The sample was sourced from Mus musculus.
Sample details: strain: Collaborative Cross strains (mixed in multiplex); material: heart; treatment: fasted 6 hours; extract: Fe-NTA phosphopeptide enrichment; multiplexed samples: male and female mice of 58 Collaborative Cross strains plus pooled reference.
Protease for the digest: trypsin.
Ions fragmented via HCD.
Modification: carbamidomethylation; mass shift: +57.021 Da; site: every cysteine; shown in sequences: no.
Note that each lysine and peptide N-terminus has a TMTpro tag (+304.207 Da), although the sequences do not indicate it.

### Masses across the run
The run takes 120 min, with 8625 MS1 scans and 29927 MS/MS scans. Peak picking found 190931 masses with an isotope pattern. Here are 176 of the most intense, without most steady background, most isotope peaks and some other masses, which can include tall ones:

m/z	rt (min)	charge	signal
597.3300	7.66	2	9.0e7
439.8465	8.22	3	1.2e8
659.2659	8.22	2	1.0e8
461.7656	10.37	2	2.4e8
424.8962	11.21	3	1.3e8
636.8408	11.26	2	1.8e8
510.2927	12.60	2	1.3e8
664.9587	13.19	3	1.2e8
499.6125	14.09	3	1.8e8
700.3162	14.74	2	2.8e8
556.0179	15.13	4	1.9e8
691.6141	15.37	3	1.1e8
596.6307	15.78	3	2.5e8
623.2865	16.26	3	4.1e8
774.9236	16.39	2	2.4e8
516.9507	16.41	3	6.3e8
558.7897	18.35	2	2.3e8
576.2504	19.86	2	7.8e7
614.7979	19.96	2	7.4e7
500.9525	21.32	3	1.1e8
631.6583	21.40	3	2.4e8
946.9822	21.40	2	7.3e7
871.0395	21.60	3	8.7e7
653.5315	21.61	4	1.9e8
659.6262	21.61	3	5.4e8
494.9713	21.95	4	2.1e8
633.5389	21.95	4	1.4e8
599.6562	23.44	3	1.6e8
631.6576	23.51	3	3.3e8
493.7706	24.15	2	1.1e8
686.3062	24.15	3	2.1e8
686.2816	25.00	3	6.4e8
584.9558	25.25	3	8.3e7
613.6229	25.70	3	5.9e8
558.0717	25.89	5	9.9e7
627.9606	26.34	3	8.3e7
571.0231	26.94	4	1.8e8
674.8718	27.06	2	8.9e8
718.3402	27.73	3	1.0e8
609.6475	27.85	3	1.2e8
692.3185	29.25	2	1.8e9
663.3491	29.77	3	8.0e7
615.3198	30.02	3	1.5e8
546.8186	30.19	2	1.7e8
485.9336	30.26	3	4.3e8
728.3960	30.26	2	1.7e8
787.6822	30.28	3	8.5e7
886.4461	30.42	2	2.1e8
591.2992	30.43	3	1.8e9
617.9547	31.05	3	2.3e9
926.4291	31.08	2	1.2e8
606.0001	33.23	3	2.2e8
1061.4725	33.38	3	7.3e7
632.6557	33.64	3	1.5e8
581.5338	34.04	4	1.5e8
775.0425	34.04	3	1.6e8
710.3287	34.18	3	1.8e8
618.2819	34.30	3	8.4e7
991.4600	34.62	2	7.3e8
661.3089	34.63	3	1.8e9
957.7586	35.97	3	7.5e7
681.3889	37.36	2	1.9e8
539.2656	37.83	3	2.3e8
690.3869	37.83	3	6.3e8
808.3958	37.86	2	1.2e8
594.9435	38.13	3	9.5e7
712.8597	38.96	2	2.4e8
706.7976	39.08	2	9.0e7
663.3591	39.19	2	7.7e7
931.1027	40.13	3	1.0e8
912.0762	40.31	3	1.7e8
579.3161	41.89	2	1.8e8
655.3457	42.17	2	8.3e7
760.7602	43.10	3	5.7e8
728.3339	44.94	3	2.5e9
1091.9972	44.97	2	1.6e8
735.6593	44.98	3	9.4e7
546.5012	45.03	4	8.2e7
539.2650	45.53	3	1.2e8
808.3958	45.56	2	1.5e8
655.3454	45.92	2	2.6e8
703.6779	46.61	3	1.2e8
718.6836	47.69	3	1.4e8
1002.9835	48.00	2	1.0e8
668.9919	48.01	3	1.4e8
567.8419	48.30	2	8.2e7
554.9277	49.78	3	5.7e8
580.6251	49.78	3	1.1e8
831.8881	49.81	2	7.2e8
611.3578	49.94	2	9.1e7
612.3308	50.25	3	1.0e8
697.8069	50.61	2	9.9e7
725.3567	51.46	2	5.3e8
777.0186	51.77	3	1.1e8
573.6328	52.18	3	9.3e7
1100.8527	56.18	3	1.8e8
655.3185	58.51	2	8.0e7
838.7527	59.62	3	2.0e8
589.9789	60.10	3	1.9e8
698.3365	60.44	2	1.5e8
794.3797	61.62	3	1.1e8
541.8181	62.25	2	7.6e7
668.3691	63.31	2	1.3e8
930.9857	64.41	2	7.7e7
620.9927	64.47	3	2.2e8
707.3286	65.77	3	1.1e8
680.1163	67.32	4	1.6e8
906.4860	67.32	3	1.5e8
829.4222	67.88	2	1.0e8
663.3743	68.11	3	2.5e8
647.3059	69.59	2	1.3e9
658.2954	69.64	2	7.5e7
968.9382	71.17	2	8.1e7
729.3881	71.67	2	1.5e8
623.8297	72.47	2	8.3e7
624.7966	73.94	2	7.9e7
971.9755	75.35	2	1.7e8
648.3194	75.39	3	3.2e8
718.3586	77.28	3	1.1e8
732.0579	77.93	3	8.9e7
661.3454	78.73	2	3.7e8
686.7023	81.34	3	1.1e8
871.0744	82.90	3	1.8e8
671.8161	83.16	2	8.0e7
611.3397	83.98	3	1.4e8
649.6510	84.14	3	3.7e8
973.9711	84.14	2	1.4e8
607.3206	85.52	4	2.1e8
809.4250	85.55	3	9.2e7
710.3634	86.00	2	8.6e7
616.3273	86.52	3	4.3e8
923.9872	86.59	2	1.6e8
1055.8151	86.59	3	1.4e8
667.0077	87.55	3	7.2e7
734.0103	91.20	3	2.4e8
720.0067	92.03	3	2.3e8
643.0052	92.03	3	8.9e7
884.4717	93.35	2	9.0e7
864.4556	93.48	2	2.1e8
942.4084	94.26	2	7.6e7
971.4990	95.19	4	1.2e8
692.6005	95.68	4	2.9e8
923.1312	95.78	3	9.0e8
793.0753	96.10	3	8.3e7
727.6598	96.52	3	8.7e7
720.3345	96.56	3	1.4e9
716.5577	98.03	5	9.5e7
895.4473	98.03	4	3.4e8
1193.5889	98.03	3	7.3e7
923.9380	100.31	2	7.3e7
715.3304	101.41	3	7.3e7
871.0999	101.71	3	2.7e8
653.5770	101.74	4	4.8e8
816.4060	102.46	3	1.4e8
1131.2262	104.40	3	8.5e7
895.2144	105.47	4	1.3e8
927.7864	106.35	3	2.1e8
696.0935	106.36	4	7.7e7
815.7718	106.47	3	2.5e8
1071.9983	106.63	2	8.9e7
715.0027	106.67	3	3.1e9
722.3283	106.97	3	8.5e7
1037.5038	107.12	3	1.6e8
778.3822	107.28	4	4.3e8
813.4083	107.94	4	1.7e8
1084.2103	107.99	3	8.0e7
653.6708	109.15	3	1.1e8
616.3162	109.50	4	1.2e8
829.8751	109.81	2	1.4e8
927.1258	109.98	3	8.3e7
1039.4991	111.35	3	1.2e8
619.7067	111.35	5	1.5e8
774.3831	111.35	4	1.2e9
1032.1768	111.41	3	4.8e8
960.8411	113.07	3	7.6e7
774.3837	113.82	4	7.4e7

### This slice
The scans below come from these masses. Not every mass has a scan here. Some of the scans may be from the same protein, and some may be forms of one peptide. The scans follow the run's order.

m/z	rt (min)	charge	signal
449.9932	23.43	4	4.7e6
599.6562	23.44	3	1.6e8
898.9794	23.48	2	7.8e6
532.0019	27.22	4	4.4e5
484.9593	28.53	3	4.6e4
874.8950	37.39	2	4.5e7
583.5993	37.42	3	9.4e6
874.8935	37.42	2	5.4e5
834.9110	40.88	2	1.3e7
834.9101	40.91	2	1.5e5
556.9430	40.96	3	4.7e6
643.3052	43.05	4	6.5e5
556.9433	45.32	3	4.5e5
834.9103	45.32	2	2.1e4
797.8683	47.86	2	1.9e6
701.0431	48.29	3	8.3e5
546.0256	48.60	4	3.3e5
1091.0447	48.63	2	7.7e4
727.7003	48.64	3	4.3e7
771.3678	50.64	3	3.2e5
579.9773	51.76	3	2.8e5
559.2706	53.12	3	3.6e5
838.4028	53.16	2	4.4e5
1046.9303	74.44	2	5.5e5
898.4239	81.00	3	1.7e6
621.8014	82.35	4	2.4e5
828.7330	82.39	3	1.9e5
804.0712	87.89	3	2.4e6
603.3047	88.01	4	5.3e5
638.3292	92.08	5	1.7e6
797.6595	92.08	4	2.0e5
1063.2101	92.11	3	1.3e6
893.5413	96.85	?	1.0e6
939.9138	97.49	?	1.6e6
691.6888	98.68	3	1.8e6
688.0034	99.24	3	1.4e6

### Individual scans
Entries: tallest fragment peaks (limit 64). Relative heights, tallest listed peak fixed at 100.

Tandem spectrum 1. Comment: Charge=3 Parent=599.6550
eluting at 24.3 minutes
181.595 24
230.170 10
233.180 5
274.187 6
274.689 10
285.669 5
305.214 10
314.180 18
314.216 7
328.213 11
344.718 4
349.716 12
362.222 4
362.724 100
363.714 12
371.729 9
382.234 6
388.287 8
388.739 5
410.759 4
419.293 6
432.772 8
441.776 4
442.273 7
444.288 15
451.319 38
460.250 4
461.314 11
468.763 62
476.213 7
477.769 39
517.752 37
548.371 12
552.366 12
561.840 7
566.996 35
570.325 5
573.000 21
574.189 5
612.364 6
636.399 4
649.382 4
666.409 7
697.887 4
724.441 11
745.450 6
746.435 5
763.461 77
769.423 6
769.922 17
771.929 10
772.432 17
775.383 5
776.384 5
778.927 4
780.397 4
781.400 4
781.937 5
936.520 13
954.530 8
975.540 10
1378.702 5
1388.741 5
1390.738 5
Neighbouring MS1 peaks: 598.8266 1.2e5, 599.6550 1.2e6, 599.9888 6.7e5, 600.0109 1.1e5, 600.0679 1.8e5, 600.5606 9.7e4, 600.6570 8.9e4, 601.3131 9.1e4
Peak labels:
mz,ion
451.319,y1+ +K
552.366,y2+ +T
666.409,y3+ +N
763.461,y4+ +P
382.234,y4++
975.540,y6+ +PD
461.314,b1+ +R
328.213,b3++ +PP
517.752,b6++ +S(ph)PD
649.382,y3-NH3+
745.450,y4-H2O+
746.435,y4-NH3+
724.441,b4-H3PO4+
362.724,b4-H3PO4++
936.520,b6-H3PO4+
468.763,b6-H3PO4++
566.996,precursor-H3PO4+++
574.189,PPS(ph)PD internal
305.214,whole tag
Sequence: RPPS(ph)PDPNTK
Conf.: 0.99
Source protein: Spectrin beta chain, non-erythrocytic 1 (Sptbn1, Q62261)

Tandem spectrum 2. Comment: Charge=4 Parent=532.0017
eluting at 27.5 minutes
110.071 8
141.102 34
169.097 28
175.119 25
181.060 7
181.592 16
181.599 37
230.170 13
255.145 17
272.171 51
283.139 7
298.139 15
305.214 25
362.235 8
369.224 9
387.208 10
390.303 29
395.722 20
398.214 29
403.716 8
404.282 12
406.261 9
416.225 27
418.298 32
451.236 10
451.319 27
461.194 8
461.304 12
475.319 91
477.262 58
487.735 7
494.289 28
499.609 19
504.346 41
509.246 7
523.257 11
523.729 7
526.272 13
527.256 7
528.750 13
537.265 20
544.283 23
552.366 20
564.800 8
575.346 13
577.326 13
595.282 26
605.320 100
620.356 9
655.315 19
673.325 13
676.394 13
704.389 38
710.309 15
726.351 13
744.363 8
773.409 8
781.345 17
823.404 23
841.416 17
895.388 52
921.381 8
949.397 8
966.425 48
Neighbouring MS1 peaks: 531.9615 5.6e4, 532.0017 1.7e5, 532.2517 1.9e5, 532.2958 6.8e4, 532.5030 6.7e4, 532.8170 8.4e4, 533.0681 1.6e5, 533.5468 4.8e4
Peak labels:
mz,ion
175.119,y1+ +R
272.171,y2+ +P
416.225,y4+ +GS
544.283,y5+ +Q
673.325,y6+ +E
744.363,y7+ +A
841.416,y8+ +P
362.235,b1+ +G
477.262,b2+ +D
605.320,b3+ +Q
704.389,b4+ +V
255.145,y2-NH3+
398.214,y4-H2O+
526.272,y5-H2O+
527.256,y5-NH3+
655.315,y6-H2O+
726.351,y7-H2O+
823.404,y8-H2O+
773.409,b5-H3PO4+
577.326,a3+
676.394,a4+
298.139,PAE internal
305.214,whole tag
Sequence: GDQVS(ph)QN(deam)GLPAEQGSPR
Conf.: 0.90
Source protein: Spectrin beta chain, non-erythrocytic 1 (Sptbn1, Q62261)

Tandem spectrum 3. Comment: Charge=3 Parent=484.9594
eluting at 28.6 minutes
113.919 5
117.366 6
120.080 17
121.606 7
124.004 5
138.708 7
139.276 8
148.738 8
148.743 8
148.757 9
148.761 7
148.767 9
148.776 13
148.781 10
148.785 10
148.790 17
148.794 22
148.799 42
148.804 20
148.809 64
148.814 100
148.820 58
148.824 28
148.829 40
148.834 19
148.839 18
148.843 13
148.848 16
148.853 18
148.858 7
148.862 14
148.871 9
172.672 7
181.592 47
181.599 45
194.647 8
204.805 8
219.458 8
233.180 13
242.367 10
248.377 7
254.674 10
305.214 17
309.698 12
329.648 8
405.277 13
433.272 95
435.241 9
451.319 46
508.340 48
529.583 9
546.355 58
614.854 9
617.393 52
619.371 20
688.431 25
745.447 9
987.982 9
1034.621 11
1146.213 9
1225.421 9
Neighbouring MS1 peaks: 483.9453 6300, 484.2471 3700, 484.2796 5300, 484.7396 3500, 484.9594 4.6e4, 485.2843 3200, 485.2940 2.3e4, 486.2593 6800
Peak labels:
mz,ion
451.319,y1+ +K
508.340,y2+ +G
254.674,y2++
433.272,b1+ +Q
546.355,b2+ +L
617.393,b3+ +A
688.431,b4+ +A
619.371,y3-NH3+
405.277,a1+
305.214,whole tag
Sequence: QLAAEQGK
Conf.: 0.85
Source protein: Electron transfer flavoprotein-ubiquinone oxidoreductase, mitochondrial (Etfdh, Q921G7)

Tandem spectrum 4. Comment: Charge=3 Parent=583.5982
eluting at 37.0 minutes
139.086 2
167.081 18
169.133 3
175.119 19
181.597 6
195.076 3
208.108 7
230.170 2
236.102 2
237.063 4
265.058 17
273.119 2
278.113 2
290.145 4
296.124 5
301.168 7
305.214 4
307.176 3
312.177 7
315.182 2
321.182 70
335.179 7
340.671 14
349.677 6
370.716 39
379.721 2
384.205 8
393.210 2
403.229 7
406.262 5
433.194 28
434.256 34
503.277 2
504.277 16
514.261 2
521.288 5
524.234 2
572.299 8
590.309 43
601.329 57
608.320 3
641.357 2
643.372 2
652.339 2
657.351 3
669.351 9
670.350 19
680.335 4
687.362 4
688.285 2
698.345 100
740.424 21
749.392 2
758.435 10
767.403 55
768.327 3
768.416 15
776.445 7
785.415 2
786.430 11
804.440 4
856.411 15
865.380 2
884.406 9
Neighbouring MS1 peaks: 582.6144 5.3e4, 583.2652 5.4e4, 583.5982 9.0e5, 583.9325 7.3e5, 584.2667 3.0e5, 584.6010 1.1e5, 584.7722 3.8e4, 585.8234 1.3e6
Peak labels:
mz,ion
175.119,y1+ +R
290.145,y2+ +D
403.229,y3+ +L
504.277,y4+ +T
601.329,y5+ +P
301.168,y5++
768.327,y6+ +S(ph)
865.380,y7+ +P
433.194,y7++
434.256,b1+ +E
521.288,b2+ +S
688.285,b3+ +S(ph)
884.406,b5+ +PV
273.119,y2-NH3+
670.350,y6-H3PO4+
767.403,y7-H3PO4+
384.205,y7-H3PO4++
503.277,b2-H2O+
590.309,b3-H3PO4+
687.362,b4-H3PO4+
786.430,b5-H3PO4+
406.262,a1+
856.411,a5+
237.063,S(ph)P-CO internal
265.058,S(ph)P internal
305.214,whole tag
Sequence: ESS(ph)PVPS(ph)PTLDR
Conf.: 0.98
Source protein: Spectrin beta chain, non-erythrocytic 1 (Sptbn1, Q62261)

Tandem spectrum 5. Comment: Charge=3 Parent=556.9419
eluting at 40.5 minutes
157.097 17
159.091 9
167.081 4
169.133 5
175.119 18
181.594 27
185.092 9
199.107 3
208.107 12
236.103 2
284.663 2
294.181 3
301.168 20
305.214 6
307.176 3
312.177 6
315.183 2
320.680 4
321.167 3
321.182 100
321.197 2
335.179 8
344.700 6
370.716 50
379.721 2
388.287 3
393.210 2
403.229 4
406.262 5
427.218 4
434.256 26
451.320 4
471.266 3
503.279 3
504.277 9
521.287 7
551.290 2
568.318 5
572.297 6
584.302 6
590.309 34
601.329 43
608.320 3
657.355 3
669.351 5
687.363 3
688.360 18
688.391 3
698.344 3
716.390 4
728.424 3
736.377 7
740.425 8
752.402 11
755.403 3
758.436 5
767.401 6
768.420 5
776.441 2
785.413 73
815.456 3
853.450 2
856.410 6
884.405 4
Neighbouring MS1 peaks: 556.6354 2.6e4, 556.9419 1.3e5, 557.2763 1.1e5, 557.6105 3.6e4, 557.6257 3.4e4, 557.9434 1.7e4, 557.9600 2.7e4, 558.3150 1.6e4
Against scan 4, this peptide measures about 79.97 Da lighter. Recurring here: that scan's b1+, b2+, b5+, y1+, y3+, y4+, y5+ and y5++. Shifted by that mass, divided by the ion's charge: that scan's y6+ to 688.360, y7+ to 785.413, y7++ to 393.210.
Peak labels:
mz,ion
175.119,y1+ +R
403.229,y3+ +LD
504.277,y4+ +T
601.329,y5+ +P
301.168,y5++
688.360,y6+ +S
785.413,y7+ +P
393.210,y7++
434.256,b1+ +E
521.287,b2+ +S
884.405,b5+ +S(ph)PV
584.302,y5-NH3+
767.401,y7-H2O+
503.279,b2-H2O+
590.309,b3-H3PO4+
687.363,b4-H3PO4+
406.262,a1+
856.410,a5+
157.097,PS-CO internal
167.081,PS-H2O internal
185.092,PS internal
199.107,PT internal
294.181,PVP internal
427.218,PTLD internal
305.214,whole tag
Sequence: ESS(ph)PVPSPTLDR
Conf.: 0.98
Source protein: Spectrin beta chain, non-erythrocytic 1 (Sptbn1, Q62261)

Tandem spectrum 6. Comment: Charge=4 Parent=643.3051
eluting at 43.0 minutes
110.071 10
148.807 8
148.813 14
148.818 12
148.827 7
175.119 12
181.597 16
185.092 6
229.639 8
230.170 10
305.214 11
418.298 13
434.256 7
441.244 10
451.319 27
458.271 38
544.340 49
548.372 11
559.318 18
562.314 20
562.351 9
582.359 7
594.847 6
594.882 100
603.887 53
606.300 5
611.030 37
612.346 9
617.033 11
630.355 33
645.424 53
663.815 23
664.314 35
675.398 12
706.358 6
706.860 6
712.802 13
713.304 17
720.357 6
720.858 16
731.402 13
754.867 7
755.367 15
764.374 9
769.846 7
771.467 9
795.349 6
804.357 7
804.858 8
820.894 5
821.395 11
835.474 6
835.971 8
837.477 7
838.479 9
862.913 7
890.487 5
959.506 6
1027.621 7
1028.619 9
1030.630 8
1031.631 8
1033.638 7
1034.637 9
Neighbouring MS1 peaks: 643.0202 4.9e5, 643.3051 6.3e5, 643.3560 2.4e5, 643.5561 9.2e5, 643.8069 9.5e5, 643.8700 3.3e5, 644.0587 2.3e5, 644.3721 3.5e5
Peak labels:
mz,ion
175.119,y1+ +R
458.271,y4+ +PSV
229.639,y4++
559.318,y5+ +T
630.355,y6+ +A
731.402,y7+ +T
434.256,b1+ +E
562.314,b3+ +AG
675.398,b4+ +L
890.487,b6+ +SQ
712.802,b10++
441.244,y4-NH3+
612.346,y6-H2O+
959.506,b7-H3PO4+
606.300,b9-H3PO4++
663.815,b10-H3PO4++
720.357,b11-H3PO4++
820.894,b13-H3PO4++
110.071,Imm-H
305.214,whole tag
664.314,b10-H3PO4++ M+1
713.304,b10++ M+1
Sequence: EAGLSQS(ph)HDDLSNTTATPSVR
Conf.: 0.75
Other contenders: EAGLS(ph)QSHDDLSNTTATPSVR (0.20)
Source protein: Phospholipid transfer protein C2CD2L (C2cd2l, Q80X80)

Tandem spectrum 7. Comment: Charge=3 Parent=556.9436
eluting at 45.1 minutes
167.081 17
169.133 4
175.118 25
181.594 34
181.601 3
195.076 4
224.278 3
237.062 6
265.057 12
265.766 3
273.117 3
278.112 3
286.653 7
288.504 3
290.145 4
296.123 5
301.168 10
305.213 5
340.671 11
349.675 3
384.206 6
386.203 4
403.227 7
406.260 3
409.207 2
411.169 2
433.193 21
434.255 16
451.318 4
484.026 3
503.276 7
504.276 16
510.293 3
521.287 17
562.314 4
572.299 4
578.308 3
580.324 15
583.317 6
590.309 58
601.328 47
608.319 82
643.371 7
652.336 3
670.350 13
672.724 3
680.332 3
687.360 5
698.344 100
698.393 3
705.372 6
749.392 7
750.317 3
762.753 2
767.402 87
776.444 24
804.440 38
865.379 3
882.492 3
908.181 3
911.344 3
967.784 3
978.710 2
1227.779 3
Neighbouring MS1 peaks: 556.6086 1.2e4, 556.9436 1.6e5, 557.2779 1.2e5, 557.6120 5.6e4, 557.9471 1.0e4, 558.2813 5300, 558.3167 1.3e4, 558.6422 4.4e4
The same precursor as scan 5, but 5 min later. A modification may sit on another residue here, which would move the fragments between the two sites. The peaks in common include scan 5's b1+, b2+, y1+, y3+, y4+, y5+ and y5++.
Peak labels:
mz,ion
175.118,y1+ +R
290.145,y2+ +D
403.227,y3+ +L
504.276,y4+ +T
601.328,y5+ +P
301.168,y5++
865.379,y7+ +PS(ph)
433.193,y7++
434.255,b1+ +E
521.287,b2+ +S
608.319,b3+ +S
705.372,b4+ +P
804.440,b5+ +V
273.117,y2-NH3+
386.203,y3-NH3+
583.317,y5-H2O+
670.350,y6-H3PO4+
750.317,y6-H2O+
767.402,y7-H3PO4+
384.206,y7-H3PO4++
503.276,b2-H2O+
590.309,b3-H2O+
687.360,b4-H2O+
406.260,a1+
580.324,a3+
776.444,a5+
237.062,PS(ph)-CO internal
265.057,PS(ph) internal
305.213,whole tag
Sequence: ESSPVPS(ph)PTLDR
Conf.: 0.99
Source protein: Spectrin beta chain, non-erythrocytic 1 (Sptbn1, Q62261)

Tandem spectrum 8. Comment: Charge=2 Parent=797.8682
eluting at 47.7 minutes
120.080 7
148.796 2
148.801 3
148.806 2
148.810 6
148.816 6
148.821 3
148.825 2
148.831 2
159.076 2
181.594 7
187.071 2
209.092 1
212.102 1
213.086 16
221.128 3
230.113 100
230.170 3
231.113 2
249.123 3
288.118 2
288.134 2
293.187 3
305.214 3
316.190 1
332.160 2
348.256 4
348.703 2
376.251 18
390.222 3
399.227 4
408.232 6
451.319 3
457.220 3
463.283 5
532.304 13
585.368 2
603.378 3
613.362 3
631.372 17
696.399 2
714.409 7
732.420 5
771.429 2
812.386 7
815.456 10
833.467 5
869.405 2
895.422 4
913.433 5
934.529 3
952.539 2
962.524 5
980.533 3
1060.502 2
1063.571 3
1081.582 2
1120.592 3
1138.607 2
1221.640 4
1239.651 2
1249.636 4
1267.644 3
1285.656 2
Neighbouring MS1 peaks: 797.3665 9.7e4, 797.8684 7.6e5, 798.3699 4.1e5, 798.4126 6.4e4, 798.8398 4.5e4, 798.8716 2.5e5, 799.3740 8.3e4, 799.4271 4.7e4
Peak labels: -
Sequence: not identified

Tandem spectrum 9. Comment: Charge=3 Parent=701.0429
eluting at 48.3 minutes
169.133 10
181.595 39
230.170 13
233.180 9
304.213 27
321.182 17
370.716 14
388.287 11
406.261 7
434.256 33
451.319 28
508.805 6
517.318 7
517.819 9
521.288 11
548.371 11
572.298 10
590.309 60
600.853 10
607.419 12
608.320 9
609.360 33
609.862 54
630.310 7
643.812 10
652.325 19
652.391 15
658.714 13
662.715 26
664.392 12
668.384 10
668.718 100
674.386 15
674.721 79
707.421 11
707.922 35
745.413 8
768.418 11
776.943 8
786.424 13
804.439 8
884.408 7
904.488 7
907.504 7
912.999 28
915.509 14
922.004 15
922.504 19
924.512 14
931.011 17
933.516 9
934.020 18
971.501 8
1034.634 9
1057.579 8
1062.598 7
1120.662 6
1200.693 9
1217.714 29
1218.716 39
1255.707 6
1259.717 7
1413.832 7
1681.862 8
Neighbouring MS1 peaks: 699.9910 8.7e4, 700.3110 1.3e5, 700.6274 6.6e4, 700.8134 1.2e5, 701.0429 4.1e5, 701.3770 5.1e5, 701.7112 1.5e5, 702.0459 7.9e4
Compared with scan 4, the neutral mass is about 352.33 Da heavier. Recurring here: scan 4's b1+, b2+ and b5+. Moved by the same mass, divided by the ion's charge: scan 4's y6+ to 1120.662 (y7+ here), y7+ to 1217.714 (y8+ here), y7++ to 609.360 (y8++ here).
Peak labels:
mz,ion
451.319,y1+ +K
607.419,y2+ +R
304.213,y2++
517.318,y6++
1120.662,y7+ +S
1217.714,y8+ +P
609.360,y8++
1413.832,y10+ +PV
707.421,y10++
434.256,b1+ +E
521.288,b2+ +S
884.408,b5+ +S(ph)PV
508.805,y6-NH3++
1200.693,y8-NH3+
600.853,y8-NH3++
590.309,b3-H3PO4+
786.424,b5-H3PO4+
406.261,a1+
668.384,precursor-H3PO4+++
517.819,y6++ M+1
1218.716,y8+ M+1
Sequence: ESS(ph)PVPSPTLDRK
Conf.: 0.98
Source protein: Spectrin beta chain, non-erythrocytic 1 (Sptbn1, Q62261)

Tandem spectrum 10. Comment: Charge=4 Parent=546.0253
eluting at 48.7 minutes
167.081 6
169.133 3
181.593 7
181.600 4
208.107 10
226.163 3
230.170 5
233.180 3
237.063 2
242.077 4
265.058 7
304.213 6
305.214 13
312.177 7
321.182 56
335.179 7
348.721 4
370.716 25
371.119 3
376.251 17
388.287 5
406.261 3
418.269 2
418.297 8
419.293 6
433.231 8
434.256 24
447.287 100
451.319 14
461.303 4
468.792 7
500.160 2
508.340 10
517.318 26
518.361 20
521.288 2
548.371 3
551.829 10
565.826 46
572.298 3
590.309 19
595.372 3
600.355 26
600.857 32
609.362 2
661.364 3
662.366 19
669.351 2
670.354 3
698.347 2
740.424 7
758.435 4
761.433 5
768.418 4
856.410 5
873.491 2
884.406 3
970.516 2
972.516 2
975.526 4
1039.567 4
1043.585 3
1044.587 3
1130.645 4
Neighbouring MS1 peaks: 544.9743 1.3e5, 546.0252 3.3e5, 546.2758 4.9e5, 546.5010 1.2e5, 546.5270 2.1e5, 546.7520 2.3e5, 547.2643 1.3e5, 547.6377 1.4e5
Relative to scan 9, the neutral mass is about 79.97 Da heavier. Shared peaks include that scan's b1+, b2+, b5+, y1+, y2++ and y6++.
Peak labels:
mz,ion
451.319,y1+ +K
226.163,y1++
304.213,y2++ +R
418.269,y4++ +LD
468.792,y5++ +T
517.318,y6++ +P
433.231,y8+++ +PS(ph)
434.256,b1+ +E
521.288,b2+ +S
884.406,b5+ +S(ph)PV
551.829,y7-H3PO4++
600.355,y8-H3PO4++
590.309,b3-H3PO4+
406.261,a1+
856.410,a5+
305.214,whole tag
600.857,y8-H3PO4++ M+1
Sequence: ESS(ph)PVPS(ph)PTLDRK
Conf.: 0.98
Source protein: Spectrin beta chain, non-erythrocytic 1 (Sptbn1, Q62261)

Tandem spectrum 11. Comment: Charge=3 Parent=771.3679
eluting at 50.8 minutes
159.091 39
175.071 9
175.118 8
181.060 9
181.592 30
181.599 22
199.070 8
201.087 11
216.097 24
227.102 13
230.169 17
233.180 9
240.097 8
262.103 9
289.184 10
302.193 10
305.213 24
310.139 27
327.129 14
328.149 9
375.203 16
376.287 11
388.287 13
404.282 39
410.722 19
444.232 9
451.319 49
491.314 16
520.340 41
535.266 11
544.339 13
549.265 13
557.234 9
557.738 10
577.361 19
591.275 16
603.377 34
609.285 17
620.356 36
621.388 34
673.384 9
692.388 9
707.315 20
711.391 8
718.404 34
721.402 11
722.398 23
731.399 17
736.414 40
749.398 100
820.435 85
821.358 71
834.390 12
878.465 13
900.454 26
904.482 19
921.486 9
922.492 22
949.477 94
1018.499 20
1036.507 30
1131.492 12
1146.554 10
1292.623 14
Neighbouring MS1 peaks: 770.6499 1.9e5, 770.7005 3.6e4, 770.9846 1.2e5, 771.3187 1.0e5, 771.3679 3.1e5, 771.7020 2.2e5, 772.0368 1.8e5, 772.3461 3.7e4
Peak labels:
mz,ion
451.319,y1+ +K
834.390,y4+ +DTS(ph)
404.282,b1+ +V
491.314,b2+ +S
620.356,b3+ +E
749.398,b4+ +E
820.435,b5+ +A
949.477,b6+ +E
1036.507,b7+ +S
1292.623,b9+ +QQ
520.340,y2-H3PO4+
621.388,y3-H3PO4+
736.414,y4-H3PO4+
922.492,y5-H3PO4+
1131.492,y6-NH3+
1018.499,b7-H2O+
1146.554,b8-H2O+
376.287,a1+
721.402,a4+
921.486,a6+
201.087,EA internal
216.097,SQ internal
159.091,Imm-W
305.213,whole tag
Sequence: VSEEAESQQWDTS(ph)K
Conf.: 0.98
Source protein: Spectrin beta chain, non-erythrocytic 1 (Sptbn1, Q62261)

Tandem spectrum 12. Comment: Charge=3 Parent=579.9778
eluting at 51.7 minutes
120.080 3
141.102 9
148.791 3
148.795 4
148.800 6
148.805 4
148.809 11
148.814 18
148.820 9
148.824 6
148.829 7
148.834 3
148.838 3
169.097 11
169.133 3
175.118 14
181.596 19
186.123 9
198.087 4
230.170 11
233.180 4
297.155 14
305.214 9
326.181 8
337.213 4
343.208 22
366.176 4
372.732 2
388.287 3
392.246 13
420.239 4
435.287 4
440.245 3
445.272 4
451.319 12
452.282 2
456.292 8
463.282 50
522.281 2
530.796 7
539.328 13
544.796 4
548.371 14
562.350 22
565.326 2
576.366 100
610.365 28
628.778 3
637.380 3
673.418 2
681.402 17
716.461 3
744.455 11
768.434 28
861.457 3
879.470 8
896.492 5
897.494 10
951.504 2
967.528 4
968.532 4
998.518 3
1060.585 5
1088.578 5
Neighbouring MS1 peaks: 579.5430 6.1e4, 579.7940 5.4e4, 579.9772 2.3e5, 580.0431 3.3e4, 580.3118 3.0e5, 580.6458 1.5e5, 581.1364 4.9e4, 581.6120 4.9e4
Peak labels:
mz,ion
175.118,y1+ +R
343.208,y3+ +PA
456.292,y4+ +L
392.246,b1+ +S
463.282,b2+ +A
576.366,b3+ +L
673.418,b4+ +P
744.455,b5+ +A
326.181,y3-NH3+
539.328,y5-H3PO4+
610.365,y6-H3PO4+
681.402,y7-H3PO4+
768.434,y8-H3PO4+
896.492,y9-H3PO4+
967.528,y10-H3PO4+
445.272,b2-H2O+
435.287,a2+
548.371,a3+
716.461,a5+
141.102,PA-CO internal
169.097,PA internal
297.155,PAQ internal
305.214,whole tag
Sequence: SALPAQSAAT(ph)LPAR
Conf.: 0.99
Source protein: Spectrin beta chain, non-erythrocytic 1 (Sptbn1, Q62261)

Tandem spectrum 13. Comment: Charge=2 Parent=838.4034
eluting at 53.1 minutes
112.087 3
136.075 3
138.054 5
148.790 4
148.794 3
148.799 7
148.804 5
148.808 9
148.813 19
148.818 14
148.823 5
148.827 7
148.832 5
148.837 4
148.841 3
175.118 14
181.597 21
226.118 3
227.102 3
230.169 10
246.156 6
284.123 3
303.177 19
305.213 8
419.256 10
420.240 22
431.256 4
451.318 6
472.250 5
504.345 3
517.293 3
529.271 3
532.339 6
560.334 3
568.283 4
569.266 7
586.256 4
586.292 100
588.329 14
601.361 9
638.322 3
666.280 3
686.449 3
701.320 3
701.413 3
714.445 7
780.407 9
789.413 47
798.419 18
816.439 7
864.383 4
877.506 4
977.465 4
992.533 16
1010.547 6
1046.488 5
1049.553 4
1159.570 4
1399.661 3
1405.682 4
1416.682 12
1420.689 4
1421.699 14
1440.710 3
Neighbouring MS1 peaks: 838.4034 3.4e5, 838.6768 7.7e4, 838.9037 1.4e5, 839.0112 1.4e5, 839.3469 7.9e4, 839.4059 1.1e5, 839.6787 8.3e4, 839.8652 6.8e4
Peak labels:
mz,ion
175.118,y1+ +R
303.177,y2+ +Q
529.271,y4+ +PE
586.292,y5+ +G
701.320,y6+ +D
864.383,y7+ +Y
977.465,y8+ +I
419.256,b1+ +N
532.339,b2+ +L
568.283,y5-H2O+
569.266,y5-NH3+
1046.488,y9-H3PO4+
1159.570,y10-H3PO4+
601.361,b3-H3PO4+
714.445,b4-H3PO4+
877.506,b5-H3PO4+
992.533,b6-H3PO4+
1049.553,b7-H3PO4+
504.345,a2+
789.413,precursor-H3PO4++
227.102,PE internal
284.123,GPE internal
112.087,Imm-R-NH3
136.075,Imm-Y
305.213,whole tag
Sequence: NLS(ph)IYDGPEQR
Conf.: 0.99
Source protein: Electron transfer flavoprotein-ubiquinone oxidoreductase, mitochondrial (Etfdh, Q921G7)

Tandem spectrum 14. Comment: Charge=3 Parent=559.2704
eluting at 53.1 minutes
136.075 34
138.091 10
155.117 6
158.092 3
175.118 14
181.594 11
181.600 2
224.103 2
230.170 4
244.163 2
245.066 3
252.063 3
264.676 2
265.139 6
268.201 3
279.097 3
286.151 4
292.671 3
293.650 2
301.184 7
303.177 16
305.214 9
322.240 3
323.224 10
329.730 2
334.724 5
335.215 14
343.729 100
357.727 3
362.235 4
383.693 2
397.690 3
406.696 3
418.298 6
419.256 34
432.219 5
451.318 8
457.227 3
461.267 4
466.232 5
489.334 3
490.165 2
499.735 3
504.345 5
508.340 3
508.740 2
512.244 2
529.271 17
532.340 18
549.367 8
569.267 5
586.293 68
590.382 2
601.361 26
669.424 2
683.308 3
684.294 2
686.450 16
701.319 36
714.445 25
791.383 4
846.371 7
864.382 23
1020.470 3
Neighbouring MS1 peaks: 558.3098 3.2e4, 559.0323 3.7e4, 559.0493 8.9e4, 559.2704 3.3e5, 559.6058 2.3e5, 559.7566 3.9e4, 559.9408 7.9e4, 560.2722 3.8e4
Same neutral mass as scan 13, in a different charge state and at about the same time. Shared peaks include scan 13's b1+, b2+, y1+, y2+, y4+, y5+, y6+ and y7+.
Peak labels:
mz,ion
175.118,y1+ +R
303.177,y2+ +Q
432.219,y3+ +E
529.271,y4+ +P
265.139,y4++
586.293,y5+ +G
293.650,y5++
701.319,y6+ +D
864.382,y7+ +Y
419.256,b1+ +N
532.340,b2+ +L
158.092,y1-NH3+
286.151,y2-NH3+
512.244,y4-NH3+
569.267,y5-NH3+
683.308,y6-H2O+
684.294,y6-NH3+
846.371,y7-H2O+
601.361,b3-H3PO4+
714.445,b4-H3PO4+
504.345,a2+
279.097,YD internal
136.075,Imm-Y
305.214,whole tag
Sequence: NLS(ph)IYDGPEQR
Conf.: 0.99
Source protein: Electron transfer flavoprotein-ubiquinone oxidoreductase, mitochondrial (Etfdh, Q921G7)

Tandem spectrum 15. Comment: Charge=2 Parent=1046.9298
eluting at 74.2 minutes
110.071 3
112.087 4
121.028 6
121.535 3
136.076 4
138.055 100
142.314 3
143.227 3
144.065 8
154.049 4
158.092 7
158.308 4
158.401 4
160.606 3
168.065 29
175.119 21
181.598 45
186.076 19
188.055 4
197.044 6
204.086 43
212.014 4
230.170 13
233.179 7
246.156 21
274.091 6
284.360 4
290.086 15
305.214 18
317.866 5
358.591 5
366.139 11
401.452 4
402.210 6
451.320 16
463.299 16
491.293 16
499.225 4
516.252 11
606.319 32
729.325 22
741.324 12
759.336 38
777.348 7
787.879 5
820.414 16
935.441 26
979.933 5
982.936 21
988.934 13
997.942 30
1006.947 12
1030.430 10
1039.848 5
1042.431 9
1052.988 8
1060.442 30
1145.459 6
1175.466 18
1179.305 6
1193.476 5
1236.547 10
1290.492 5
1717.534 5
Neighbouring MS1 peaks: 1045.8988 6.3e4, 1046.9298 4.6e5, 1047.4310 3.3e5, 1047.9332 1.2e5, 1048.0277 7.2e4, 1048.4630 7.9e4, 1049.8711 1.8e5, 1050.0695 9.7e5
Peak labels:
mz,ion
175.119,y1+ +R
246.156,y2+ +A
491.293,b1+ +W
606.319,b2+ +D
820.414,b4+ +VD
935.441,b5+ +D
1236.547,b7+ +WD
158.092,y1-NH3+
402.210,y4-H3PO4+
516.252,y5-H3PO4+
759.336,y7-H3PO4+
1060.442,y9-H3PO4+
1175.466,y10-H3PO4+
1290.492,y11-H3PO4+
463.299,a1+
997.942,precursor-H3PO4++
112.087,Imm-R-NH3
305.214,whole tag
Sequence: WDVDDWDNENS(ph)SAR
Conf.: 0.75
Other contenders: WDVDDWDNENSS(ph)AR (0.25)
Source protein: Spectrin beta chain, non-erythrocytic 1 (Sptbn1, Q62261)

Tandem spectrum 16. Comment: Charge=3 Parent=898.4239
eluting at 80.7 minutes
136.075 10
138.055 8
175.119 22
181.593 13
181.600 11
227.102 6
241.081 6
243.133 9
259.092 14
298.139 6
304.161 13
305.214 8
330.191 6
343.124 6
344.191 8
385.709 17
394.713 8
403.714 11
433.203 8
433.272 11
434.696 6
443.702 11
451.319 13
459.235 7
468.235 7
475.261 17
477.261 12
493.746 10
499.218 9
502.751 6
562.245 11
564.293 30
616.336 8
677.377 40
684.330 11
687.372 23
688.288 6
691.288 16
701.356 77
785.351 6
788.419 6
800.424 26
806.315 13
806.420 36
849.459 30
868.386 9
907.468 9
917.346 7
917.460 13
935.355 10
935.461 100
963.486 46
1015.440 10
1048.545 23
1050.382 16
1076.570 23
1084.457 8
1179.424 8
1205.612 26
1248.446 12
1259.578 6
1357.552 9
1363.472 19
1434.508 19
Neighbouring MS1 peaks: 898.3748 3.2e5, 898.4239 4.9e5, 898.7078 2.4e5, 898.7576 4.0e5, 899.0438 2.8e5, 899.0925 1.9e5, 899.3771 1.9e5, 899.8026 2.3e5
Peak labels:
mz,ion
175.119,y1+ +R
475.261,y4+ +AQT
701.356,y6+ +PE
800.424,y7+ +V
963.486,y8+ +Y
1076.570,y9+ +I
1205.612,y10+ +E
433.272,b1+ +Q
785.351,b4+ +NS(ph)A
1015.440,b6+ +TE
684.330,y6-NH3+
616.336,b3-H3PO4+
687.372,b4-H3PO4+
788.419,b5-H3PO4+
868.386,b5-H2O+
917.460,b6-H3PO4+
1084.457,b7-H2O+
1357.552,b10-H2O+
298.139,PEA internal
136.075,Imm-Y
305.214,whole tag
Sequence: QNS(ph)ATESADSIEIYVPEAQTR
Conf.: 0.99
Source protein: Disks large-associated protein 4 (Dlgap4, B1AZP2)

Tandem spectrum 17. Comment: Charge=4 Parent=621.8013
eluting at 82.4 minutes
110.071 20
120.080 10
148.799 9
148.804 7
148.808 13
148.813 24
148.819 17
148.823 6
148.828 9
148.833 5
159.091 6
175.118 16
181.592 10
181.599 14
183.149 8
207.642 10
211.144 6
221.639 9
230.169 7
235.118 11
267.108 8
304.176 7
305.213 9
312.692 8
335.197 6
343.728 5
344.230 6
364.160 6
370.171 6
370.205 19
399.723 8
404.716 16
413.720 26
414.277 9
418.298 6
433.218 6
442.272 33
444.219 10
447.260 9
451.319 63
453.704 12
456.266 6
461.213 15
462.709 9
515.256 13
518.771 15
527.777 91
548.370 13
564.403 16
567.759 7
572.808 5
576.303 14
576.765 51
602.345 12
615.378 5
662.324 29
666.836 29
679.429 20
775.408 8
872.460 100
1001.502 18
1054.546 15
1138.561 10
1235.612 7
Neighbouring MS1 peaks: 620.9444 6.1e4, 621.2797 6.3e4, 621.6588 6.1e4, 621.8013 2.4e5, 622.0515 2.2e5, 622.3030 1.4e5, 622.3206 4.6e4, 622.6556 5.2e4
Peak labels:
mz,ion
175.118,y1+ +R
444.219,y4+ +GPD
515.256,y5+ +A
662.324,y6+ +F
775.408,y7+ +L
872.460,y8+ +P
1001.502,y9+ +E
1138.561,y10+ +H
1235.612,y11+ +P
666.836,y12++ +P
442.272,b1+ +H
221.639,b1++
462.709,b5++
576.765,b7++ +LD
370.171,y3-NH3+
312.692,b3-H3PO4++
370.205,b4-H3PO4++
413.720,b5-H3PO4++
453.704,b5-H2O++
1054.546,b7-H3PO4+
527.777,b7-H3PO4++
567.759,b7-H2O++
576.303,b8-H3PO4++
414.277,a1+
183.149,PL-CO internal
211.144,PL internal
235.118,PH internal
267.108,HE internal
364.160,PHE internal
461.213,PPHE internal
110.071,Imm-H
120.080,Imm-F
305.213,whole tag
Sequence: HLS(ph)DSLDPPHEPLFAGPDR
Conf.: 0.98
Source protein: Disks large-associated protein 4 (Dlgap4, B1AZP2)

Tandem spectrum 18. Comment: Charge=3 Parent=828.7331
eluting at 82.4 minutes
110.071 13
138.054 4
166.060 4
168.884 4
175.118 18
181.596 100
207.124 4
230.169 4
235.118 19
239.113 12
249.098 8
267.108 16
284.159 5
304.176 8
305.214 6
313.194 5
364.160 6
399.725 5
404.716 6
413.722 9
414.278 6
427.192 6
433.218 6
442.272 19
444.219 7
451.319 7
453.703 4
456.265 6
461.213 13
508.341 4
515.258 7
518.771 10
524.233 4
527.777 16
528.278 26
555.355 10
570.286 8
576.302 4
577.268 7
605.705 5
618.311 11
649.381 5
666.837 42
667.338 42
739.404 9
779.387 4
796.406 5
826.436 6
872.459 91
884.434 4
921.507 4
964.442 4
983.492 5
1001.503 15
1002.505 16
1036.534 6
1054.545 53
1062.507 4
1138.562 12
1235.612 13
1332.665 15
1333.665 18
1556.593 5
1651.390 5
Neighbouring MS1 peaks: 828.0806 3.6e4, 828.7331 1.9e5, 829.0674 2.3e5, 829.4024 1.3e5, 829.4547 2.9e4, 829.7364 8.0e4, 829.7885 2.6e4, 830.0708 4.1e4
Same neutral mass as scan 17, in a different charge state and at about the same time. Recurring here: that scan's y1+, y4+, y5+, y8+, y9+, y10+, y11+ and y12++.
Peak labels:
mz,ion
175.118,y1+ +R
444.219,y4+ +GPD
515.258,y5+ +A
872.459,y8+ +PLF
1001.503,y9+ +E
1138.562,y10+ +H
1235.612,y11+ +P
618.311,y11++
1332.665,y12+ +P
666.837,y12++
442.272,b1+ +H
555.355,b2+ +L
427.192,y4-NH3+
983.492,y9-H2O+
739.404,b4-H3PO4+
826.436,b5-H3PO4+
413.722,b5-H3PO4++
453.703,b5-H2O++
1054.545,b7-H3PO4+
527.777,b7-H3PO4++
576.302,b8-H3PO4++
414.278,a1+
207.124,PH-CO internal
235.118,PH internal
239.113,HE-CO internal
249.098,HE-H2O internal
267.108,HE internal
364.160,PHE internal
461.213,PPHE internal
110.071,Imm-H
305.214,whole tag
667.338,y12++ M+1
1002.505,y9+ M+1
1333.665,y12+ M+1
Sequence: HLS(ph)DSLDPPHEPLFAGPDR
Conf.: 0.65
Other contenders: HLSDS(ph)LDPPHEPLFAGPDR (0.35)
Source protein: Disks large-associated protein 4 (Dlgap4, B1AZP2)

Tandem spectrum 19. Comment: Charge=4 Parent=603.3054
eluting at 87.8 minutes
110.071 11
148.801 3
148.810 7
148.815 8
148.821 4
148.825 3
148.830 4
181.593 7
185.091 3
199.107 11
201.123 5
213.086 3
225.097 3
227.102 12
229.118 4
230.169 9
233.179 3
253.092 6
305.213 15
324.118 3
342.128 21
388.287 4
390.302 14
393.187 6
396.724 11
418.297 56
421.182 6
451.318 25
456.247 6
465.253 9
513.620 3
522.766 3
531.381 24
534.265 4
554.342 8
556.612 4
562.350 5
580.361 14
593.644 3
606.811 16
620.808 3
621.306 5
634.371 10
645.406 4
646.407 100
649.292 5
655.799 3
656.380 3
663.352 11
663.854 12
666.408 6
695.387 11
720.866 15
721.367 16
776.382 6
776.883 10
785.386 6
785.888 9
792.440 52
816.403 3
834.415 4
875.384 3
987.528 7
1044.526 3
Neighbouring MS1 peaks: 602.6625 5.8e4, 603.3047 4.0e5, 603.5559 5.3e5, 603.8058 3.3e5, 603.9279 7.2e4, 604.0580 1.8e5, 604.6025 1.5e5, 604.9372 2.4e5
Peak labels:
mz,ion
451.318,y1+ +K
580.361,y2+ +E
695.387,y3+ +D
792.440,y4+ +P
396.724,y4++
465.253,y5++ +H
1044.526,y6+ +D
522.766,y6++
655.799,y8++ +S(ph)V
418.297,b1+ +L
531.381,b2+ +L
646.407,b3+ +D
987.528,b6+ +PED
562.350,y2-H2O+
456.247,y5-H2O++
606.811,y8-H3PO4++
663.352,y9-H3PO4++
720.866,y10-H3PO4++
785.386,y11-H3PO4++
390.302,a1+
185.091,DP-CO internal
199.107,PE-CO internal
201.123,LD-CO internal
213.086,DP internal
225.097,DH-CO internal
227.102,PE internal
229.118,LD internal
253.092,DH internal
324.118,DPE-H2O internal
342.128,DPE internal
110.071,Imm-H
305.213,whole tag
663.854,y9-H3PO4++ M+1
721.367,y10-H3PO4++ M+1
785.888,y11-H3PO4++ M+1
Sequence: LLDPEDIS(ph)VDHPDEK
Conf.: 0.99
Source protein: Spectrin beta chain, non-erythrocytic 1 (Sptbn1, Q62261)

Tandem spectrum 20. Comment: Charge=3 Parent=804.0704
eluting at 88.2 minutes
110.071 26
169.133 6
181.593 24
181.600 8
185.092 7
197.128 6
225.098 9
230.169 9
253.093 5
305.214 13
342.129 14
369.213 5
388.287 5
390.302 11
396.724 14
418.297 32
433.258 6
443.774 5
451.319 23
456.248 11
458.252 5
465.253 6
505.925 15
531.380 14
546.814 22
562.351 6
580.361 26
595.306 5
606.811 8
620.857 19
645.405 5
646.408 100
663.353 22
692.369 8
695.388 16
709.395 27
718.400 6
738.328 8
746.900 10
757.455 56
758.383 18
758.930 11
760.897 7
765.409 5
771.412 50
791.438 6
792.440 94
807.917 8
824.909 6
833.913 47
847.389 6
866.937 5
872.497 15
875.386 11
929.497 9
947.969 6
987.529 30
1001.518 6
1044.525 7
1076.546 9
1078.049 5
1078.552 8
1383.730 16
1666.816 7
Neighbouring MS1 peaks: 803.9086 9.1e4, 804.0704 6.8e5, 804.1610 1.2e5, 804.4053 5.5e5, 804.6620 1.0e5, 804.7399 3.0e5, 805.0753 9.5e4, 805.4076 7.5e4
The same neutral mass as scan 19, in a different charge state and at about the same time. Shared peaks include scan 19's b6+, y1+, y2+, y3+, y4+, y4++, y5++ and y6+.
Peak labels:
mz,ion
451.319,y1+ +K
580.361,y2+ +E
695.388,y3+ +D
792.440,y4+ +P
396.724,y4++
929.497,y5+ +H
465.253,y5++
1044.525,y6+ +D
418.297,b1+ +L
531.380,b2+ +L
646.408,b3+ +D
872.497,b5+ +PE
987.529,b6+ +D
562.351,y2-H2O+
456.248,y5-H2O++
606.811,y8-H3PO4++
663.353,y9-H3PO4++
1666.816,y12-H3PO4+
833.913,y12-H3PO4++
947.969,y14-H3PO4++
1383.730,b10-H3PO4+
760.897,b11-H3PO4++
866.937,b13-H3PO4++
390.302,a1+
771.412,precursor-H3PO4+++
225.098,DH-CO internal
253.093,DH internal
342.129,DPE internal
110.071,Imm-H
305.214,whole tag
Sequence: LLDPEDIS(ph)VDHPDEK
Conf.: 0.99
Source protein: Spectrin beta chain, non-erythrocytic 1 (Sptbn1, Q62261)

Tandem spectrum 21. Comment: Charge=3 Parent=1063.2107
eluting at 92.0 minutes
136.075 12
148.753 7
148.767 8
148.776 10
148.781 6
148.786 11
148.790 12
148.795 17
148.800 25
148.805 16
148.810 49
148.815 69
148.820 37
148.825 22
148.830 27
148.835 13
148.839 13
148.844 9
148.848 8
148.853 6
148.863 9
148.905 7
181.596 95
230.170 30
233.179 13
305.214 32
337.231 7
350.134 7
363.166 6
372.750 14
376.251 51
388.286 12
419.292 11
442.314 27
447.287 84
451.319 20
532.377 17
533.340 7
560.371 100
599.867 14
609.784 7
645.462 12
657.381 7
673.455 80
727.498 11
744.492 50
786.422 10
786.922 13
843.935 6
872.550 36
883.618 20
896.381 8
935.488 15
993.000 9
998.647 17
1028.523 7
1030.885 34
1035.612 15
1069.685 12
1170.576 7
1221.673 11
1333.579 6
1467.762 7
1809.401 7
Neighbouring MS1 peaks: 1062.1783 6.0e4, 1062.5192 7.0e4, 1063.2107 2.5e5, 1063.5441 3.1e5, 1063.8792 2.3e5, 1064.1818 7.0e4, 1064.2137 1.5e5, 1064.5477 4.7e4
Peak labels:
mz,ion
451.319,y1+ +K
883.618,y2+ +K
442.314,y2++
998.647,y3+ +D
1069.685,y4+ +A
599.867,y5++ +E
657.381,y6++ +D
786.422,y8++ +EE
843.935,y9++ +D
376.251,b1+ +A
447.287,b2+ +A
560.371,b3+ +L
673.455,b4+ +L
744.492,b5+ +A
872.550,b6+ +Q
1035.612,b7+ +Y
1221.673,b9+ +AD
419.292,a2+
532.377,a3+
645.462,a4+
350.134,YAD internal
363.166,AQY internal
136.075,Imm-Y
305.214,whole tag
786.922,y8++ M+1
Sequence: AALLAQYADVT(ph)DEEDEADKK
Conf.: 0.99
Source protein: Coiled-coil domain-containing protein 43 (Ccdc43, Q9CR29)

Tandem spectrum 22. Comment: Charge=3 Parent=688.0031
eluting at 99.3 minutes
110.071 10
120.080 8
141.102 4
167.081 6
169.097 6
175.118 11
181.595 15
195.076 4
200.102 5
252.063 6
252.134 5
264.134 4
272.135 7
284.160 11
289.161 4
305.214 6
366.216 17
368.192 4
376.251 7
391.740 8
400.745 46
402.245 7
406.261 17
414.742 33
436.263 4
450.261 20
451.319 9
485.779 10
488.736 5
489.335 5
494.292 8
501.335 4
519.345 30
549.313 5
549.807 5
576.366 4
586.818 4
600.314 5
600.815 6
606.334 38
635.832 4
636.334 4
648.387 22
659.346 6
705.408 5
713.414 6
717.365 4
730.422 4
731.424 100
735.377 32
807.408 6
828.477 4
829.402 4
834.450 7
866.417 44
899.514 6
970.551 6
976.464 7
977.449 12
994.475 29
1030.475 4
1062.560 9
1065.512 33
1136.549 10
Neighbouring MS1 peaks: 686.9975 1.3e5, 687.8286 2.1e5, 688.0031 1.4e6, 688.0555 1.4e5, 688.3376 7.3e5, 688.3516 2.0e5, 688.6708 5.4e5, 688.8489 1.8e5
Peak labels:
mz,ion
175.118,y1+ +R
289.161,y2+ +N
402.245,y3+ +L
549.313,y4+ +F
606.334,y5+ +G
735.377,y6+ +E
368.192,y6++
866.417,y7+ +M
994.475,y8+ +Q
1065.512,y9+ +A
1136.549,y10+ +A
406.261,b1+ +T
519.345,b2+ +L
648.387,b3+ +E
829.402,b4+ +T(ph)
272.135,y2-NH3+
717.365,y6-H2O+
976.464,y8-H2O+
977.449,y8-NH3+
488.736,y8-H2O++
501.335,b2-H2O+
731.424,b4-H3PO4+
828.477,b5-H3PO4+
899.514,b6-H3PO4+
970.551,b7-H3PO4+
141.102,PA-CO internal
169.097,PA internal
200.102,AQ internal
120.080,Imm-F
305.214,whole tag
Sequence: TLET(ph)PAAQMEGFLNR
Conf.: 0.99
Source protein: Spectrin beta chain, non-erythrocytic 1 (Sptbn1, Q62261)

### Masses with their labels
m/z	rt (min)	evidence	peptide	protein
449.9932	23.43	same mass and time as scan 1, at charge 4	RPPS(ph)PDPNTK	Sptbn1
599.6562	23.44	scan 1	RPPS(ph)PDPNTK	Sptbn1
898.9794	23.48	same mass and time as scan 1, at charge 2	RPPS(ph)PDPNTK	Sptbn1
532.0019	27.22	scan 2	GDQVS(ph)QN(deam)GLPAEQGSPR	Sptbn1
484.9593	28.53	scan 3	QLAAEQGK	Etfdh
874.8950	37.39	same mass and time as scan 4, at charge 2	ESS(ph)PVPS(ph)PTLDR	Sptbn1
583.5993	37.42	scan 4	ESS(ph)PVPS(ph)PTLDR	Sptbn1
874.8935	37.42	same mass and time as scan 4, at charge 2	ESS(ph)PVPS(ph)PTLDR	Sptbn1
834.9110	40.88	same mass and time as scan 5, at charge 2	ESS(ph)PVPSPTLDR	Sptbn1
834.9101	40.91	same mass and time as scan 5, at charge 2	ESS(ph)PVPSPTLDR	Sptbn1
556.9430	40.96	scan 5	ESS(ph)PVPSPTLDR	Sptbn1
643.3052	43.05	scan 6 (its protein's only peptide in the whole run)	EAGLSQS(ph)HDDLSNTTATPSVR (site uncertain)	C2cd2l (rests on one peptide)
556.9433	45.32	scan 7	ESSPVPS(ph)PTLDR	Sptbn1
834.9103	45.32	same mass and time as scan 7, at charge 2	ESSPVPS(ph)PTLDR	Sptbn1
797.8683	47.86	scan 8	unassigned	-
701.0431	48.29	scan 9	ESS(ph)PVPSPTLDRK	Sptbn1
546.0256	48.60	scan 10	ESS(ph)PVPS(ph)PTLDRK	Sptbn1
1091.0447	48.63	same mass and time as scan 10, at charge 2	ESS(ph)PVPS(ph)PTLDRK	Sptbn1
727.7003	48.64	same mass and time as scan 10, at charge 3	ESS(ph)PVPS(ph)PTLDRK	Sptbn1
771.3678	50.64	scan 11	VSEEAESQQWDTS(ph)K	Sptbn1
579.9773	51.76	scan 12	SALPAQSAAT(ph)LPAR	Sptbn1
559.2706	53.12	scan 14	NLS(ph)IYDGPEQR	Etfdh
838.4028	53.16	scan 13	NLS(ph)IYDGPEQR	Etfdh
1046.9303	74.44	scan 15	WDVDDWDNENS(ph)SAR (site uncertain)	Sptbn1
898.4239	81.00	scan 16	QNS(ph)ATESADSIEIYVPEAQTR	Dlgap4
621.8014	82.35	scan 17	HLS(ph)DSLDPPHEPLFAGPDR	Dlgap4
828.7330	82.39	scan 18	HLS(ph)DSLDPPHEPLFAGPDR (site uncertain)	Dlgap4
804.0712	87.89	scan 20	LLDPEDIS(ph)VDHPDEK	Sptbn1
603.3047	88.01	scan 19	LLDPEDIS(ph)VDHPDEK	Sptbn1
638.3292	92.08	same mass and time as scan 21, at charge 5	AALLAQYADVT(ph)DEEDEADKK	Ccdc43
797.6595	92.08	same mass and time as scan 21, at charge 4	AALLAQYADVT(ph)DEEDEADKK	Ccdc43
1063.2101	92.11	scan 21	AALLAQYADVT(ph)DEEDEADKK	Ccdc43
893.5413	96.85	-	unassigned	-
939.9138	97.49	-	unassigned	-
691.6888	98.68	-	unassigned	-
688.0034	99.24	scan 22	TLET(ph)PAAQMEGFLNR	Sptbn1

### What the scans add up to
- Scans 1, 2, 4, 5, 7, 9, 10, 11, 12, 15, 19, 20 and 22: 9 peptides of Spectrin beta chain, non-erythrocytic 1 (Sptbn1, Q62261). These scans cover residues 25-38, 250-264, 2099-2139, 2162-2174 and 2177-2205 of its 2363 residues.
- Scans 3, 13 and 14: 2 peptides of Electron transfer flavoprotein-ubiquinone oxidoreductase, mitochondrial (Etfdh, Q921G7). These scans cover residues 88-95 and 548-558 of its 616 residues.
- Scans 16, 17 and 18: 2 peptides of Disks large-associated protein 4 (Dlgap4, B1AZP2). These scans cover residues 11-29 and 971-991 of its 992 residues.